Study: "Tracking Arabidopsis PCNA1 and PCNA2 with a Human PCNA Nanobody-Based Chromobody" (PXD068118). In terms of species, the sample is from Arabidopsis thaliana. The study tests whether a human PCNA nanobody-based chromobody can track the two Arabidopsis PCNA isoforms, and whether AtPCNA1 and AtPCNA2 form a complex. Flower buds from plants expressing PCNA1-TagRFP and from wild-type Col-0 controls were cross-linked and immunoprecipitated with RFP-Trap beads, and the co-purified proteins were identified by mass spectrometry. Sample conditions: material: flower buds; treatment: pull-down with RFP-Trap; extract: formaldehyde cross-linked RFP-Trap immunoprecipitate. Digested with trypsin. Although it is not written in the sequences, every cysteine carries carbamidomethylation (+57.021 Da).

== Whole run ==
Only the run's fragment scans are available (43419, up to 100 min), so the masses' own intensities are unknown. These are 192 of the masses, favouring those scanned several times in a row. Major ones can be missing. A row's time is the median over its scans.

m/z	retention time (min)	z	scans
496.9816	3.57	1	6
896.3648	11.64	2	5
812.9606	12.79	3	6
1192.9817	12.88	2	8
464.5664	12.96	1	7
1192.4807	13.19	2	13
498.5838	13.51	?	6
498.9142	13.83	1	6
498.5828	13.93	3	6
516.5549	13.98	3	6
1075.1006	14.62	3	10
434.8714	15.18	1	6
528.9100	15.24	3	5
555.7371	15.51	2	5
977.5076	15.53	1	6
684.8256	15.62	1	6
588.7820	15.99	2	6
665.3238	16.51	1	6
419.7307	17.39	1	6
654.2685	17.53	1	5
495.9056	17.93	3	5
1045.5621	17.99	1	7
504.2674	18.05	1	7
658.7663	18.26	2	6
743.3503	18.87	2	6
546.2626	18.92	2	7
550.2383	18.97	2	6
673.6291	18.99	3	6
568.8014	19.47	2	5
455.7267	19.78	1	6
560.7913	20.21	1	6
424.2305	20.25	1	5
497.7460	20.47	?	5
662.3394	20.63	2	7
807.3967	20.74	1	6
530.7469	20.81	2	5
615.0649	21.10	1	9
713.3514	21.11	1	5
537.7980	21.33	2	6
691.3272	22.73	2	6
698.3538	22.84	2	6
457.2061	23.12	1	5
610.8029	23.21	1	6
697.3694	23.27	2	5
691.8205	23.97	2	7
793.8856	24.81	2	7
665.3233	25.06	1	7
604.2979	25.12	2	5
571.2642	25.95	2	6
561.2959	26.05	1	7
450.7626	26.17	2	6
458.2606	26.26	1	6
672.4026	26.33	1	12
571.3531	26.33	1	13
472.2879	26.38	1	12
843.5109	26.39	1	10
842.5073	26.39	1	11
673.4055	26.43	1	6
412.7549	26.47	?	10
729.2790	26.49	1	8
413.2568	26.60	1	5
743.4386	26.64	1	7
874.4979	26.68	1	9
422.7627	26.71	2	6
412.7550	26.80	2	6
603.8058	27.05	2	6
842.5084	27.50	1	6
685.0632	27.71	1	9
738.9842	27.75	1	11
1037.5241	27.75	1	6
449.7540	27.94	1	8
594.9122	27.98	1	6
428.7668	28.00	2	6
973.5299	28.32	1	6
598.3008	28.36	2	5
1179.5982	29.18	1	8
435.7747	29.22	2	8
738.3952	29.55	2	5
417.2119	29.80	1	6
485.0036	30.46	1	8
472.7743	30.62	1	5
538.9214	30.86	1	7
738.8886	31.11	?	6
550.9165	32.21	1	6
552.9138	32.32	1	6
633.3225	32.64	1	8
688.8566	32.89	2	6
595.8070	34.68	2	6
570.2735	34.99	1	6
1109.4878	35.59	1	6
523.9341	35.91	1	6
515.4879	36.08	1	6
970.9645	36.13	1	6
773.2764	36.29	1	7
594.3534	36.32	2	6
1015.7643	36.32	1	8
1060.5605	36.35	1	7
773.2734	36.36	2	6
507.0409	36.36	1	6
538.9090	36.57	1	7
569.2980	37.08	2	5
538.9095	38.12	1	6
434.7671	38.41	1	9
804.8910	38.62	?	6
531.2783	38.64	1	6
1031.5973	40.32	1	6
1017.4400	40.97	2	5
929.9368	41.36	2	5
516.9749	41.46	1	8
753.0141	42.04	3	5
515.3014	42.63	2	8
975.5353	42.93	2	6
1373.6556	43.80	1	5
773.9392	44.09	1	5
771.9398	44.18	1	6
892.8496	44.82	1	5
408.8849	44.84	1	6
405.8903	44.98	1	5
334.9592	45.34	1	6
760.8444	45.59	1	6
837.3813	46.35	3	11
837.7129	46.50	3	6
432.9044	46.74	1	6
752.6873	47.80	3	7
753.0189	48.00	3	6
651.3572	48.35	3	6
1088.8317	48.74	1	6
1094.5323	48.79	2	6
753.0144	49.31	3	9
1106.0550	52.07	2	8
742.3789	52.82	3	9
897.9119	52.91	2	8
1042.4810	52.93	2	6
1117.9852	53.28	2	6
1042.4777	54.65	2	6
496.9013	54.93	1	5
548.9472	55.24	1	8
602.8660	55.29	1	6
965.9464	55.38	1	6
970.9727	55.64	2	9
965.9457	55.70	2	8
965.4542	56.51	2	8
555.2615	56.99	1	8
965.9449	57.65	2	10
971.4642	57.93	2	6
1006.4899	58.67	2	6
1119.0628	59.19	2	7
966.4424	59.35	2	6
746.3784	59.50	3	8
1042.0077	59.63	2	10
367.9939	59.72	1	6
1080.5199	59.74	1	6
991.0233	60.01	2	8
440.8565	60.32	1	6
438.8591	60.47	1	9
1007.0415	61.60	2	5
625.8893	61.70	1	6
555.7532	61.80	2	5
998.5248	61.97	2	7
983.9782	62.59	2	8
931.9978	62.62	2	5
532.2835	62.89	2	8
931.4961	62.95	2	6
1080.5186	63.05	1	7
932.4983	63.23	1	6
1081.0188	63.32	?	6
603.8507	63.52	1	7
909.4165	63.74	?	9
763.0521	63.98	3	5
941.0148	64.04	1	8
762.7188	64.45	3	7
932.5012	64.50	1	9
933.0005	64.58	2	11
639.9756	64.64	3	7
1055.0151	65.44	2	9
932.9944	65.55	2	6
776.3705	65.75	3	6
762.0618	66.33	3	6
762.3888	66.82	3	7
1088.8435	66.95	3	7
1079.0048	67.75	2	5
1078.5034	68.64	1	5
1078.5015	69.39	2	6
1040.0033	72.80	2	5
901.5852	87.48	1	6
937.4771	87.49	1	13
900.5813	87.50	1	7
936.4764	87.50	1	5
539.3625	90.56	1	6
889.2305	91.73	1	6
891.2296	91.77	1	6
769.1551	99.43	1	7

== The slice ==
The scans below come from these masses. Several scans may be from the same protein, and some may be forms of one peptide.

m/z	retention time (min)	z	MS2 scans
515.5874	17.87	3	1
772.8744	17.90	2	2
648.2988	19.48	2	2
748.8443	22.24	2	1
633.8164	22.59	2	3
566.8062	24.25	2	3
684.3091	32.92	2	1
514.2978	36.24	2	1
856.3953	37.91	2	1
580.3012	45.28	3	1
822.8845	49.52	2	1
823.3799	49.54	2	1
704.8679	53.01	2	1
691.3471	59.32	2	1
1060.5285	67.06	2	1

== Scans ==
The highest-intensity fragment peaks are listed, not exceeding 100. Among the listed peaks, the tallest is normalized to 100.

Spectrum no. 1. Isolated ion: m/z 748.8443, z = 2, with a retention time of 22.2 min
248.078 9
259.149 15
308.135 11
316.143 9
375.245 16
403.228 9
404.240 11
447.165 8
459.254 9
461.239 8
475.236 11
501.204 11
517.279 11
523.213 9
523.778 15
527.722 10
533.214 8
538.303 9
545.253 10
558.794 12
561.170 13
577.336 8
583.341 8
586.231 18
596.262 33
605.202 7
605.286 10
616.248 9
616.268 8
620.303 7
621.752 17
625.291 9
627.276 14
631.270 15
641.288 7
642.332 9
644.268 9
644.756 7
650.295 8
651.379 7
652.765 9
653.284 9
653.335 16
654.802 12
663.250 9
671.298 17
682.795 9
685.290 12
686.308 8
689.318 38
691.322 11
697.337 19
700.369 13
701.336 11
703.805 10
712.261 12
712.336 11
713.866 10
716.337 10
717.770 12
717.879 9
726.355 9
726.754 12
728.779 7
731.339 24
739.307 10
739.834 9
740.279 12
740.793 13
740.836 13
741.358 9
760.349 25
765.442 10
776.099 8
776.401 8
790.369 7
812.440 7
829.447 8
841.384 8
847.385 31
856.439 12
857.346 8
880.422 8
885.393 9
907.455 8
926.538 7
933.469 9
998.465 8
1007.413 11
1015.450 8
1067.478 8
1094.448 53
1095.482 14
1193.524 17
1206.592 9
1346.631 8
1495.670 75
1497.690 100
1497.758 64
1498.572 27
Best candidate: GVFVSCSAGN(deam)SGPTR (probable)
Source protein: Subtilisin-like protease SBT1.8 (SBT1.8, Q9ZUF6)
Labelled peaks:
  403.228 b4
  517.279 y5
  650.295 b6
  671.298 y7-H2O
  689.318 y7
  739.834 prec-H2O^2
  760.349 y8
  847.385 y9
  1007.413 y10
  1094.448 y11
  1193.524 y12

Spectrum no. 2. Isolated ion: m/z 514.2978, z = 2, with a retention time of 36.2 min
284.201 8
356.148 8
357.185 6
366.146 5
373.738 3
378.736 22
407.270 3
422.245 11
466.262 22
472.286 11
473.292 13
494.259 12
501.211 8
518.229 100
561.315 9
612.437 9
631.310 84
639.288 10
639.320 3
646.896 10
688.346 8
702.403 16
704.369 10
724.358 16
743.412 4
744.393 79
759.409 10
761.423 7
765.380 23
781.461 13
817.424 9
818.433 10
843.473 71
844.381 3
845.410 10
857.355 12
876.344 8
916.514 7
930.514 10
Best candidate: AIVLIGNN(deam)GR (possible); alternatively AIVLIGN(deam)NGR (unlikely)
Source protein: Peroxisomal fatty acid beta-oxidation multifunctional protein AIM1 (AIM1, Q9ZPI6), if the peptide is right
Labelled peaks (first sequence):
  284.201 b3
  422.245 y8^2
  501.211 y5-NH3
  518.229 y5
  631.310 y6
  744.393 y7
  843.473 y8

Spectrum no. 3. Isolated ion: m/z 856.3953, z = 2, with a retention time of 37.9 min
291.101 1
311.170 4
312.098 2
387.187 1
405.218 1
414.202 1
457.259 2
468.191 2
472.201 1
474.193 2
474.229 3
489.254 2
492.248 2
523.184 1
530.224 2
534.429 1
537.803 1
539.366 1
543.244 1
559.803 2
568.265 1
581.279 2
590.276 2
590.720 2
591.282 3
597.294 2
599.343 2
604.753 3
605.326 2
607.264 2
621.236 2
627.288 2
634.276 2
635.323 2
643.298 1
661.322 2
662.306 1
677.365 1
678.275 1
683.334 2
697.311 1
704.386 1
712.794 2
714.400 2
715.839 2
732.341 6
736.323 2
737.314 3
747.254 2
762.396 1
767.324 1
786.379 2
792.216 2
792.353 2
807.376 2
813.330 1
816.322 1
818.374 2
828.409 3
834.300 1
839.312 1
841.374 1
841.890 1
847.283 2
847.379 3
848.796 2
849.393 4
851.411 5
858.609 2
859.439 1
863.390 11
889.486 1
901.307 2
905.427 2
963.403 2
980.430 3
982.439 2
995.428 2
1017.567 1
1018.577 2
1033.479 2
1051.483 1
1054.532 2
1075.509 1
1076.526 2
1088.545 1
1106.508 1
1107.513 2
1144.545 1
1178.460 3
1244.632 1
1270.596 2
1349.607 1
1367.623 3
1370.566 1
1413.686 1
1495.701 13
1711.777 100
Best candidate: SEKFDELMAAANEEK (confident)
Source protein: Uncharacterized protein At2g34160 (At2g34160, O22969)
Labelled peaks:
  387.187 y3-H2O
  474.229 b4-H2O
  492.248 b4
  590.276 y5
  607.264 b5
  643.298 y6-H2O
  661.322 y6
  732.341 y7
  736.323 b6
  847.379 prec-H2O^2
  849.393 b7
  863.390 y8
  963.403 b8-NH3
  980.430 b8
  1033.479 b9-H2O
  1051.483 b9
  1349.607 y12-H2O
  1367.623 y12
  1495.701 y13
  1711.777 prec

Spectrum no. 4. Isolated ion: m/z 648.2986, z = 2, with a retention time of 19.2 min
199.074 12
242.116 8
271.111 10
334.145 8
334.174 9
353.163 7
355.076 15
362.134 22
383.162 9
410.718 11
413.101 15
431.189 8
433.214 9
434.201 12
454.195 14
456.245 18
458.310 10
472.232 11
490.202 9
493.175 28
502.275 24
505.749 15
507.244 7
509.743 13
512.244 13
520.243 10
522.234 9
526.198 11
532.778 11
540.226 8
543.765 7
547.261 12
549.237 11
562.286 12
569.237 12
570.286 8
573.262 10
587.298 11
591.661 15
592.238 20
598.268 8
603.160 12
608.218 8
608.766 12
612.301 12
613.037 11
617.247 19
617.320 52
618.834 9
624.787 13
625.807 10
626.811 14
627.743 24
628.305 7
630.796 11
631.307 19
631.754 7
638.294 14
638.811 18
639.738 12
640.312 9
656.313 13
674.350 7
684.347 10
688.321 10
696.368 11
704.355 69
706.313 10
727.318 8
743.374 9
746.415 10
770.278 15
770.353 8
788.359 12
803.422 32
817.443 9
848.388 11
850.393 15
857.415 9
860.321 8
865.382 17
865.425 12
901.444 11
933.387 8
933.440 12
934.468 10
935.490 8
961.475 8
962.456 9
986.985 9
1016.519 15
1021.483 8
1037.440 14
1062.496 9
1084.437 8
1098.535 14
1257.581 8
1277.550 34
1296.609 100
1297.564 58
Best candidate: (+26)-DGYMVSSGQPTK (unlikely)
Source protein: Small ribosomal subunit protein uS3z (RPS3A, Q9SIP7) (or a close relative), if the peptide is right
Labelled peaks:
  199.074 b2
  334.145 a3
  362.134 b3
  456.245 y4-NH3
  493.175 b4
  592.238 b5
  617.320 y6
  704.355 y7
  803.422 y8
  933.387 b9-H2O
  934.468 y9

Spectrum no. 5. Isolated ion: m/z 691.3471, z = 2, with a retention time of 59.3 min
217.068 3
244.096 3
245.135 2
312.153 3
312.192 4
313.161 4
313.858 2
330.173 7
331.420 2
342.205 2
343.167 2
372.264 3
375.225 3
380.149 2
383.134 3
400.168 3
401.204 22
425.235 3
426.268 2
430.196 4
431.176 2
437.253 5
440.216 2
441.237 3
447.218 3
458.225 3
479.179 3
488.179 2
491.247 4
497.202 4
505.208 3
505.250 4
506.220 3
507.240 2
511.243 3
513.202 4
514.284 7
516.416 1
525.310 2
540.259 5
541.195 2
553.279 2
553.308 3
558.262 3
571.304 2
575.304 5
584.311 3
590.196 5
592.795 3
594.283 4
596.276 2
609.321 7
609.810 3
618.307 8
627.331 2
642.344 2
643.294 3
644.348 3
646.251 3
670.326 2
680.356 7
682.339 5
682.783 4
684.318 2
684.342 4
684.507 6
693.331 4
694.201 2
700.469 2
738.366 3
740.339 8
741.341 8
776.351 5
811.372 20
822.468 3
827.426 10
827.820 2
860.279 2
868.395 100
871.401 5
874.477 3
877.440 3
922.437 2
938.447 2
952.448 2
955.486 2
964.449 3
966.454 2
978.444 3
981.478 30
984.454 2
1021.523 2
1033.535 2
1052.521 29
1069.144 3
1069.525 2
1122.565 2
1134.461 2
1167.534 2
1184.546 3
Best candidate: DTIAIGAFSAMER (probable)
Source protein: Subtilisin-like protease SBT1.8 (SBT1.8, Q9ZUF6)
Labelled peaks:
  312.153 b3-H2O
  401.204 b4
  491.247 y9^2
  514.284 b5
  571.304 b6
  642.344 b7
  682.339 prec-H2O^2
  740.339 y6
  811.372 y7
  868.395 y8
  964.449 y9-NH3
  981.478 y9
  1052.521 y10

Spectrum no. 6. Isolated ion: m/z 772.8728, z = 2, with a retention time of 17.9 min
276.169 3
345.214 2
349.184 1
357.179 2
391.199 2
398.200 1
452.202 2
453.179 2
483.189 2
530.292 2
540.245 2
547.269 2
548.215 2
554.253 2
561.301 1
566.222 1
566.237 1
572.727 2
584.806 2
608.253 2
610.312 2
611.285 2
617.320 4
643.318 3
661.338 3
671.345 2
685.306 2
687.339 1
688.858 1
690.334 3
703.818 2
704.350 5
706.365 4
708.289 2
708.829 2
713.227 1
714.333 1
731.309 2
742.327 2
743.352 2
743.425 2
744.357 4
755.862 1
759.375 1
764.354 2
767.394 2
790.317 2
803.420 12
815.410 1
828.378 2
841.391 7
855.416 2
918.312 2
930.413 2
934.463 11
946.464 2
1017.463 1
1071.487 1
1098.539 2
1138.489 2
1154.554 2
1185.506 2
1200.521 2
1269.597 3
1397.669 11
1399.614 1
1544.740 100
Best candidate: FKDGYMVSSGQPTK (confident)
Source protein: Small ribosomal subunit protein uS3z (RPS3A, Q9SIP7) (or a close relative)
Labelled peaks:
  276.169 b2
  345.214 y3
  391.199 b3
  530.292 y5
  611.285 b5
  617.320 y6
  687.339 y7-NH3
  690.334 y13-H2O^2
  704.350 y7
  742.327 b6
  764.354 prec-NH3^2
  803.420 y8
  841.391 b7
  934.463 y9
  1154.554 y11
  1200.521 b11
  1269.597 y12
  1397.669 y13
  1544.740 prec

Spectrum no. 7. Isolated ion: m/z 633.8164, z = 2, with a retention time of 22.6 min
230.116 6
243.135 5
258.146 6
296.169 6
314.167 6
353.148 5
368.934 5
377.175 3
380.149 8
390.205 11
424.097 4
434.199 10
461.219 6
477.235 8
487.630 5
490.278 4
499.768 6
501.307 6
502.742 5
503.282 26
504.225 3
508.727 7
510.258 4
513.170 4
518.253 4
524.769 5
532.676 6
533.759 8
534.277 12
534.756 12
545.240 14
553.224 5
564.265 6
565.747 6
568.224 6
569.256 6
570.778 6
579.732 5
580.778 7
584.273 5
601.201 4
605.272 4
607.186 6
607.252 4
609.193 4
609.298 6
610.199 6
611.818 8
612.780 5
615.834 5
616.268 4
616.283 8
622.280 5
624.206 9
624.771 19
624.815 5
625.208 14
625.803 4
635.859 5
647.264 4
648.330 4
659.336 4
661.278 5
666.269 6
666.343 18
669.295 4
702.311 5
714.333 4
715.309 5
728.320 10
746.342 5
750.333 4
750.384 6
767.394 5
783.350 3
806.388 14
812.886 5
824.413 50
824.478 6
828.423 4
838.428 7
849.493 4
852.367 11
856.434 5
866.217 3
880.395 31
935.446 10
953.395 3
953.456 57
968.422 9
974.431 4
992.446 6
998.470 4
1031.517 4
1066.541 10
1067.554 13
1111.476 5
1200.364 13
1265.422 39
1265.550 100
Best candidate: EAIEGTYIDQK (confident)
Source protein: Small ribosomal subunit protein uS17y (RPS11B, O65569)
Labelled peaks:
  258.146 y2-NH3
  314.167 b3
  390.205 y3
  477.235 y8^2
  503.282 y4
  524.769 y9-H2O^2
  624.815 prec-H2O^2
  648.330 y5-H2O
  666.343 y5
  746.342 b7-H2O
  767.394 y6
  824.413 y7
  935.446 y8-H2O
  953.456 y8
  974.431 b9-H2O
  992.446 b9
  1066.541 y9

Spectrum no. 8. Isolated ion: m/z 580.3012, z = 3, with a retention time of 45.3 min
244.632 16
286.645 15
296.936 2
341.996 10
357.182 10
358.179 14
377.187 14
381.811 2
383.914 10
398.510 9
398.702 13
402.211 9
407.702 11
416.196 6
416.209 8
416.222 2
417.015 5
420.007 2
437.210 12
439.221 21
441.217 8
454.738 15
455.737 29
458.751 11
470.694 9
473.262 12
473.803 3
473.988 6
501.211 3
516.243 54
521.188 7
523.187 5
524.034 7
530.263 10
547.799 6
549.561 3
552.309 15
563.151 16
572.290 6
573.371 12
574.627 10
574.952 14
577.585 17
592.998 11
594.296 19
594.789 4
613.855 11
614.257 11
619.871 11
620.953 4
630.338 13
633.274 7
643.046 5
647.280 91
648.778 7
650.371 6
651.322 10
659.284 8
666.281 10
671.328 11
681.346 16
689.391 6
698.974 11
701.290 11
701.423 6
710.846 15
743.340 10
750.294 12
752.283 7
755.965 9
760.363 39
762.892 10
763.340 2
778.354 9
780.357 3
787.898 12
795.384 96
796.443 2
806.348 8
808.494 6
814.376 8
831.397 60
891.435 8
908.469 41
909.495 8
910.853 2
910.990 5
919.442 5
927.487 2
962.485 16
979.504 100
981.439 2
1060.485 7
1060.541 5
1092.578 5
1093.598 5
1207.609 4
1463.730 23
Best candidate: CRGCILAINGNLSYK (probable)
Source protein: ZZ-type domain-containing protein (AXX17_At2g03630, A0A178VQM7)
Labelled peaks:
  416.196 b7^2
  454.738 y8^2
  681.346 y6
  778.354 y7-NH3
  795.384 y7
  891.435 y8-NH3
  908.469 y8
  962.485 y9-NH3
  979.504 y9
  1092.578 y10

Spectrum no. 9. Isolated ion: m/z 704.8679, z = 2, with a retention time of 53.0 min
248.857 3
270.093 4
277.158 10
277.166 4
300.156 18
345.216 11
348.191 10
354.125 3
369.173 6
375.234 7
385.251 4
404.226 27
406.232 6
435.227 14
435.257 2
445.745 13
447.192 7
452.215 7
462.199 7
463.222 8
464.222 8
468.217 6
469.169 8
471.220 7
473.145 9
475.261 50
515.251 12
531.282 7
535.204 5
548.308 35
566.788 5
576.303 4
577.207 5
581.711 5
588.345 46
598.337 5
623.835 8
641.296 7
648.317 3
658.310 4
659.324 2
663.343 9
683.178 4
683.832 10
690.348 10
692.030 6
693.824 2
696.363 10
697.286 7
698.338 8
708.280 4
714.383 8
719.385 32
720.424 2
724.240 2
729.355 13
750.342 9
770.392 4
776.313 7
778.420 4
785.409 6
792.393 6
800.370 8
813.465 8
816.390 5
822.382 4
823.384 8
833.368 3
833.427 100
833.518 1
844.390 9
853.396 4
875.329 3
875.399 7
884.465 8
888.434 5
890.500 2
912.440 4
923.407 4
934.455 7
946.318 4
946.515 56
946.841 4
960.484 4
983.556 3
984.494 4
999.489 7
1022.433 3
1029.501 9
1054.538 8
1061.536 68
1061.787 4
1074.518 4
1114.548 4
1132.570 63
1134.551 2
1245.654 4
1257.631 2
Best candidate: YLADLNMIATQR (confident)
Source protein: HTH OST-type domain-containing protein (AN1_LOCUS7921, A0A654ET42)
Labelled peaks:
  277.158 b2
  300.156 internal LAD
  348.191 b3
  404.226 y3
  463.222 b4
  475.261 y4
  531.282 y9^2
  548.308 a5
  566.788 y10^2
  576.303 b5
  588.345 y5
  690.348 b6
  696.363 prec-NH3^2
  719.385 y6
  816.390 y7-NH3
  833.427 y7
  934.455 b8
  946.515 y8
  1061.536 y9
  1114.548 y10-H2O
  1132.570 y10
  1245.654 y11

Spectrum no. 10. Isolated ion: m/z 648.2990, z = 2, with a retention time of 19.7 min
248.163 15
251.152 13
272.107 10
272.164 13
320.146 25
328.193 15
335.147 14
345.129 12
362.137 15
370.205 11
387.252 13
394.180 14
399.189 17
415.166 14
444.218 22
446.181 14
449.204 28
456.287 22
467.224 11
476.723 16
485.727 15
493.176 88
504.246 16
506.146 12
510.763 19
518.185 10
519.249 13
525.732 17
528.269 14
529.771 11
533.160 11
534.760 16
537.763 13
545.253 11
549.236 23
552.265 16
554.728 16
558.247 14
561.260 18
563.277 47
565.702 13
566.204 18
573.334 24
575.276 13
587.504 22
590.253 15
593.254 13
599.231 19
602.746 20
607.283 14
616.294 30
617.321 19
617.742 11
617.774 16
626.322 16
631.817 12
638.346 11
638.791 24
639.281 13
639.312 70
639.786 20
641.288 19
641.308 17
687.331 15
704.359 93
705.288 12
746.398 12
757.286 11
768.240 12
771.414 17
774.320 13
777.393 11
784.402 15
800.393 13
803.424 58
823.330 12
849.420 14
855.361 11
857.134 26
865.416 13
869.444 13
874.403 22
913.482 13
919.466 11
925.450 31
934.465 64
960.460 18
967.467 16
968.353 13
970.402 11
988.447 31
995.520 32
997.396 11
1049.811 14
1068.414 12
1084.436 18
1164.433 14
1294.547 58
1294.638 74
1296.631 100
Relative to scan 6, this peptide measures about 249.15 Da lighter. Recurring here: that scan's y6, y7, y8 and y9. Shifted by that mass: scan 6's b5 to 362.137 (b3 here), b6 to 493.176 (b4 here).
Best candidate: (+26)-DGYMVSSGQPTK (probable)
Source protein: Small ribosomal subunit protein uS3z (RPS3A, Q9SIP7) (or a close relative)
Labelled peaks:
  248.163 y2
  328.193 y3-NH3
  362.137 b3
  493.176 b4
  617.321 y6
  639.786 prec-NH3^2
  687.331 y7-NH3
  704.359 y7
  803.424 y8
  823.330 b8
  934.465 y9

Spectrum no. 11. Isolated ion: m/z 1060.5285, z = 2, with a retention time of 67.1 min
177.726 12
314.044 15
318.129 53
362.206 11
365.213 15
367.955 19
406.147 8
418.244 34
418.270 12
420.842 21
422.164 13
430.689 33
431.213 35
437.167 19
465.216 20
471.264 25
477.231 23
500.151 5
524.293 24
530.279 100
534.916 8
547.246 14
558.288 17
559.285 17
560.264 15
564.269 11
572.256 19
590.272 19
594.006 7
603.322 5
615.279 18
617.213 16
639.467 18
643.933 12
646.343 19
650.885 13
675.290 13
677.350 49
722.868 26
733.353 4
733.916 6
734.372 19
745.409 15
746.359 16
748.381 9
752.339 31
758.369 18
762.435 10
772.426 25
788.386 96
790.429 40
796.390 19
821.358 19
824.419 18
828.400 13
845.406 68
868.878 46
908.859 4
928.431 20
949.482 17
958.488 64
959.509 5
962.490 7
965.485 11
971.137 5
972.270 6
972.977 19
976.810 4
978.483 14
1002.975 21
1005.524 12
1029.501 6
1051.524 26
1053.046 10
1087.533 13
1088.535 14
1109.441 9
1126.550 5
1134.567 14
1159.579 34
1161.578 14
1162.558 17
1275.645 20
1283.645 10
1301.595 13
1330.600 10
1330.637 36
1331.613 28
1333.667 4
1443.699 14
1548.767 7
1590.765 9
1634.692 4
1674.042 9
Best candidate: TSELVFLGDAELGPASDGVSR (confident)
Source protein: Lectin-like protein (LLP, Q9LZF5)
Labelled peaks:
  318.129 b3
  418.244 y4
  431.213 b4
  530.279 b5
  677.350 b6
  762.435 a7
  772.426 b7-H2O
  788.386 y8
  790.429 b7
  845.406 y9
  958.488 y10
  962.490 b9
  1051.524 prec-H2O^2
  1087.533 y11
  1088.535 y11+i
  1134.567 a11
  1162.558 b11
  1275.645 b12
  1330.637 y14
  1443.699 y15
  1590.765 y16

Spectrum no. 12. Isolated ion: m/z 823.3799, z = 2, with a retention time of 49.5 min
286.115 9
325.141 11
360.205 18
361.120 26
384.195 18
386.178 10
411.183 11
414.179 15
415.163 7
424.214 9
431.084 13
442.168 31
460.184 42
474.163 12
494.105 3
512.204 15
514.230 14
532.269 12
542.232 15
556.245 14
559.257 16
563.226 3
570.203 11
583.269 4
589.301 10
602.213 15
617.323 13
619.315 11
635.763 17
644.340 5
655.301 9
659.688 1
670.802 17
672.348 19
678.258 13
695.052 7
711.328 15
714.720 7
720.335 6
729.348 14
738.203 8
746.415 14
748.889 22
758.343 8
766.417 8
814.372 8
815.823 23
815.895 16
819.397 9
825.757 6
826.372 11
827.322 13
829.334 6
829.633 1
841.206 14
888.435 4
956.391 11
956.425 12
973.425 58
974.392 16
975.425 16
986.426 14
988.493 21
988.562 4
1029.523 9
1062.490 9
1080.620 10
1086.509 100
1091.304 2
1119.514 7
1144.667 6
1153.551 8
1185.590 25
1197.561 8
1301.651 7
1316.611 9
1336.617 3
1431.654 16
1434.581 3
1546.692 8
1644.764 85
Best candidate: VNN(deam)MVLFDQGTYDK selected as M+1 (likely); alternatively VN(deam)NMVLFDQGTYDK selected as M+1 (unlikely)
Source protein: Small ribosomal subunit protein eS25y (RPS25B, Q9SIK2)
Labelled peaks (first sequence):
  361.120 internal NN(deam)M
  442.168 b4-H2O
  460.184 b4
  542.232 b5-NH3
  559.257 b5
  583.269 y5
  644.340 a6
  655.301 b6-NH3
  672.348 b6
  711.328 y6
  814.372 prec-NH3^2
  819.397 b7
  826.372 y7
  956.391 y8-NH3
  973.425 y8
  1062.490 b9
  1086.509 y9
  1119.514 b10
  1185.590 y10
  1316.611 y11
  1431.654 y12
  1644.764 prec

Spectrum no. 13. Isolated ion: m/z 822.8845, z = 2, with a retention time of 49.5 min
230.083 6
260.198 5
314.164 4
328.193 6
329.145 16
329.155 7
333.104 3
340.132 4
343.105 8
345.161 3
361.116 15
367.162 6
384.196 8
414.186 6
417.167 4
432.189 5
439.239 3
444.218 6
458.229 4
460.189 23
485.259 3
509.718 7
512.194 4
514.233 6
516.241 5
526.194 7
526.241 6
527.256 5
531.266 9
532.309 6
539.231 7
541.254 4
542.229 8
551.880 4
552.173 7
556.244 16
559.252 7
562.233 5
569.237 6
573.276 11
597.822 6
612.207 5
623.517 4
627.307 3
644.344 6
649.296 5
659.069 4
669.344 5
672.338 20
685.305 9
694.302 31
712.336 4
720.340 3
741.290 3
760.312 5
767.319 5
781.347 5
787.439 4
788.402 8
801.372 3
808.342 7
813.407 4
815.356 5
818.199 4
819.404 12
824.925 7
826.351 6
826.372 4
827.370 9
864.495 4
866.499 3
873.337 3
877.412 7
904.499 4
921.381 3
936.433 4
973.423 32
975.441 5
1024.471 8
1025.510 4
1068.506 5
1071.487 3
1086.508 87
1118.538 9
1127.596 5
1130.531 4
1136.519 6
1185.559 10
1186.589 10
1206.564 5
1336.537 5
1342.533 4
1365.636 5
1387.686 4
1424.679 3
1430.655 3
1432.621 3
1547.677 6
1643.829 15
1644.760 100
Best candidate: VN(deam)NMVLFDQGTYDK (probable); alternatively VNN(deam)MVLFDQGTYDK (unlikely)
Source protein: Small ribosomal subunit protein eS25y (RPS25B, Q9SIK2)
Labelled peaks (first sequence):
  329.145 b3
  361.116 internal N(deam)NM
  432.189 a4
  460.189 b4
  542.229 b5-NH3
  559.252 b5
  644.344 a6
  672.338 b6
  694.302 y6-NH3
  808.342 y7-H2O
  819.404 b7
  826.351 y7
  973.423 y8
  1068.506 y9-H2O
  1086.508 y9
  1430.655 y12
  1644.760 prec

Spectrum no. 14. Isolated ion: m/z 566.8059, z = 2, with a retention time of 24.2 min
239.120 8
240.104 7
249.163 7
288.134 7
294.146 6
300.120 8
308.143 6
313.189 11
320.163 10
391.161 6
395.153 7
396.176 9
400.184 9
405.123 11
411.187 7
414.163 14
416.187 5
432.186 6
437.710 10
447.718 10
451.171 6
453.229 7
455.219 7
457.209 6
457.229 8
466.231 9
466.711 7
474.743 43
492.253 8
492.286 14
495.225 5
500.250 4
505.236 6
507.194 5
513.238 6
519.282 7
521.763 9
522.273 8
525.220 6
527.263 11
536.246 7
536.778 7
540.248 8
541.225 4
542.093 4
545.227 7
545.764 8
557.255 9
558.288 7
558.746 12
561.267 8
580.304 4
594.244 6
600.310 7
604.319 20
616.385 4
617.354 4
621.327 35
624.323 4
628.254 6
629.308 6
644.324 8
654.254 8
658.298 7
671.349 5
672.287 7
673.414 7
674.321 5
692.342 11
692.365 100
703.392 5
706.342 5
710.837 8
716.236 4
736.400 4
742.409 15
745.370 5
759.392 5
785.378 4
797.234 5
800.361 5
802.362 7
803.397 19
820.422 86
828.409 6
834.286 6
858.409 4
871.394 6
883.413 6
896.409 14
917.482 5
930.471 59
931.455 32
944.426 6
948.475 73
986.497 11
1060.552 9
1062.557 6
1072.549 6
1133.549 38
Best candidate: AIQQAETMIK (confident)
Source protein: Protein BTR1 (BTR1, Q9LZ82)
Labelled peaks:
  313.189 b3
  466.231 y8-NH3^2
  474.743 y8^2
  492.286 y4
  558.288 prec-NH3^2
  621.327 y5
  692.365 y6
  803.397 y7-NH3
  820.422 y7
  930.471 y8-H2O
  931.455 y8-NH3
  948.475 y8
  986.497 b9

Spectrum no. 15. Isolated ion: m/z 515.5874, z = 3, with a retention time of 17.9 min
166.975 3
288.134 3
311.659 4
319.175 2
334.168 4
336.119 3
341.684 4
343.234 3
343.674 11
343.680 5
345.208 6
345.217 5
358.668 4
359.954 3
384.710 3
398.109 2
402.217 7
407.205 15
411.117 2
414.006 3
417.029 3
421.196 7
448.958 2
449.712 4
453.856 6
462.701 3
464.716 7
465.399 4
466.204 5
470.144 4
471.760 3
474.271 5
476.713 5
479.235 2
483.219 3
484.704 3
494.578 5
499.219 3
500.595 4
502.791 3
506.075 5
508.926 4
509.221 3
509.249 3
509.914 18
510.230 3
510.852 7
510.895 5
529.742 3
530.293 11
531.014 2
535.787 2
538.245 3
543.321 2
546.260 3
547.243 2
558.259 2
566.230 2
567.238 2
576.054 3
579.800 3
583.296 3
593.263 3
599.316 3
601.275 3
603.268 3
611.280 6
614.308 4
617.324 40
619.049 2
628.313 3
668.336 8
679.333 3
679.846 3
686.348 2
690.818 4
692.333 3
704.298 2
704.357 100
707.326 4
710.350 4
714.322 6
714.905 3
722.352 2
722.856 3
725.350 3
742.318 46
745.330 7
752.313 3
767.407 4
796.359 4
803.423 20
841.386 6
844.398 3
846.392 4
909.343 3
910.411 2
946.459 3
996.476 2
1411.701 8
Same neutral mass as scan 6, in a different charge state and at about the same time. Shared peaks include scan 6's b5, b6, b7, y3, y5, y6, y7 and y8.
Best candidate: FKDGYMVSSGQPTK (probable)
Source protein: Small ribosomal subunit protein uS3z (RPS3A, Q9SIP7) (or a close relative)
Labelled peaks:
  336.119 internal DGY
  343.680 y7-H2O^2
  345.217 y3
  402.217 y8^2
  421.196 b7^2
  464.716 b8^2
  499.219 b9-H2O^2
  509.914 prec-NH3^3
  530.293 y5
  593.263 b5-H2O
  599.316 y6-H2O
  611.280 b5
  617.324 y6
  686.348 y7-H2O
  690.818 b13-H2O^2
  704.357 y7
  714.322 a6
  742.318 b6
  803.423 y8
  841.386 b7
  910.411 b8-H2O

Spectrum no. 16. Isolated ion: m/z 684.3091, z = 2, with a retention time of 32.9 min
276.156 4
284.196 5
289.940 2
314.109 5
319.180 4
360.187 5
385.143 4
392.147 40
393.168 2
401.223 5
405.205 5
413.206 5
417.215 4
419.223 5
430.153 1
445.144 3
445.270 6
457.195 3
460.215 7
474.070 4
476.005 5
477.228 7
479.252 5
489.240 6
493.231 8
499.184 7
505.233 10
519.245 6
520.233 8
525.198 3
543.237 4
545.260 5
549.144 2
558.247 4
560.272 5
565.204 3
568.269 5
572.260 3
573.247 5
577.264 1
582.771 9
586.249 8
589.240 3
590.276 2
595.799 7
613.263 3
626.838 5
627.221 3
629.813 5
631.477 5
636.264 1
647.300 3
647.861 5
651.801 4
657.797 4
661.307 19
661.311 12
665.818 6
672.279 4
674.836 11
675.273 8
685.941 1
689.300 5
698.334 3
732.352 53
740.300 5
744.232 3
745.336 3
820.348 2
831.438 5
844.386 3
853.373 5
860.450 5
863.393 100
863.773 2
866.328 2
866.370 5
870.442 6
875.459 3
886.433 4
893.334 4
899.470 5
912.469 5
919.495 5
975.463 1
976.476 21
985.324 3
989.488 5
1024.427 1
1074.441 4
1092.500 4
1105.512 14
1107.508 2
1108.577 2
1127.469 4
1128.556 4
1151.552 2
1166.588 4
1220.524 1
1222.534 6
Relative to scan 3, this peptide measures about 344.17 Da lighter. The peaks in common include scan 3's y5, y6, y7 and y8. Moved by the same mass: scan 3's b6 to 392.147 (b3 here), b7 to 505.233 (b4 here), b8 to 636.264 (b5 here).
Best candidate: FDELMAAANEEK (confident)
Source protein: Uncharacterized protein At2g34160 (At2g34160, O22969)
Labelled peaks:
  276.156 y2
  392.147 b3
  405.205 y3
  505.233 b4
  519.245 y4
  572.260 y5-H2O
  573.247 y5-NH3
  590.276 y5
  636.264 b5
  661.311 y6
  689.300 b6-H2O
  732.352 y7
  863.393 y8
  976.476 y9
  1074.441 b10-H2O
  1105.512 y10
  1220.524 y11

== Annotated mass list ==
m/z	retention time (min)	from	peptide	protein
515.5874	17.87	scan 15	FKDGYMVSSGQPTK	RPS3A (or a close relative)
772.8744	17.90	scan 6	FKDGYMVSSGQPTK	RPS3A (or a close relative)
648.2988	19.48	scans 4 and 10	(+26)-DGYMVSSGQPTK	RPS3A (or a close relative)
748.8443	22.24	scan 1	GVFVSCSAGN(deam)SGPTR	SBT1.8
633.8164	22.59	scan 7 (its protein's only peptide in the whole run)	EAIEGTYIDQK	RPS11B (rests on one peptide)
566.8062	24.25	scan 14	AIQQAETMIK	BTR1
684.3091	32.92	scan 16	FDELMAAANEEK	At2g34160
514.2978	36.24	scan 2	AIVLIGNN(deam)GR (uncertain)	AIM1, if the peptide is right
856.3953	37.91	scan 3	SEKFDELMAAANEEK	At2g34160
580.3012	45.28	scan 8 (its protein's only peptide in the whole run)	CRGCILAINGNLSYK	ZZ-type domain-containing protein (A0A178VQM7) (rests on one peptide)
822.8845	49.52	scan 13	VN(deam)NMVLFDQGTYDK (site uncertain)	RPS25B
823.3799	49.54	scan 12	VNN(deam)MVLFDQGTYDK selected as M+1 (uncertain)	RPS25B
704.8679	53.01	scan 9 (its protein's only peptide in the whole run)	YLADLNMIATQR	HTH OST-type domain-containing protein (A0A654ET42) (rests on one peptide)
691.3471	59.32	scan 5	DTIAIGAFSAMER	SBT1.8
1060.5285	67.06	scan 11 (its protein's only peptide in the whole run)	TSELVFLGDAELGPASDGVSR	LLP (rests on one peptide)

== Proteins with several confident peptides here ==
- Scans 1 and 5: 2 peptides of Subtilisin-like protease SBT1.8 (SBT1.8, Q9ZUF6). These scans cover residues 288-315 of its 754 residues.
- Scans 3 and 16: 2 peptides of Uncharacterized protein At2g34160 (At2g34160, O22969). These scans cover residues 107-121 of its 130 residues.
- Scans 6, 10 and 15: 2 peptides of Small ribosomal subunit protein uS3z (RPS3A, Q9SIP7). These scans cover residues 152-165 of its 250 residues. Each could also come from a close relative. Scan 4 may belong here too.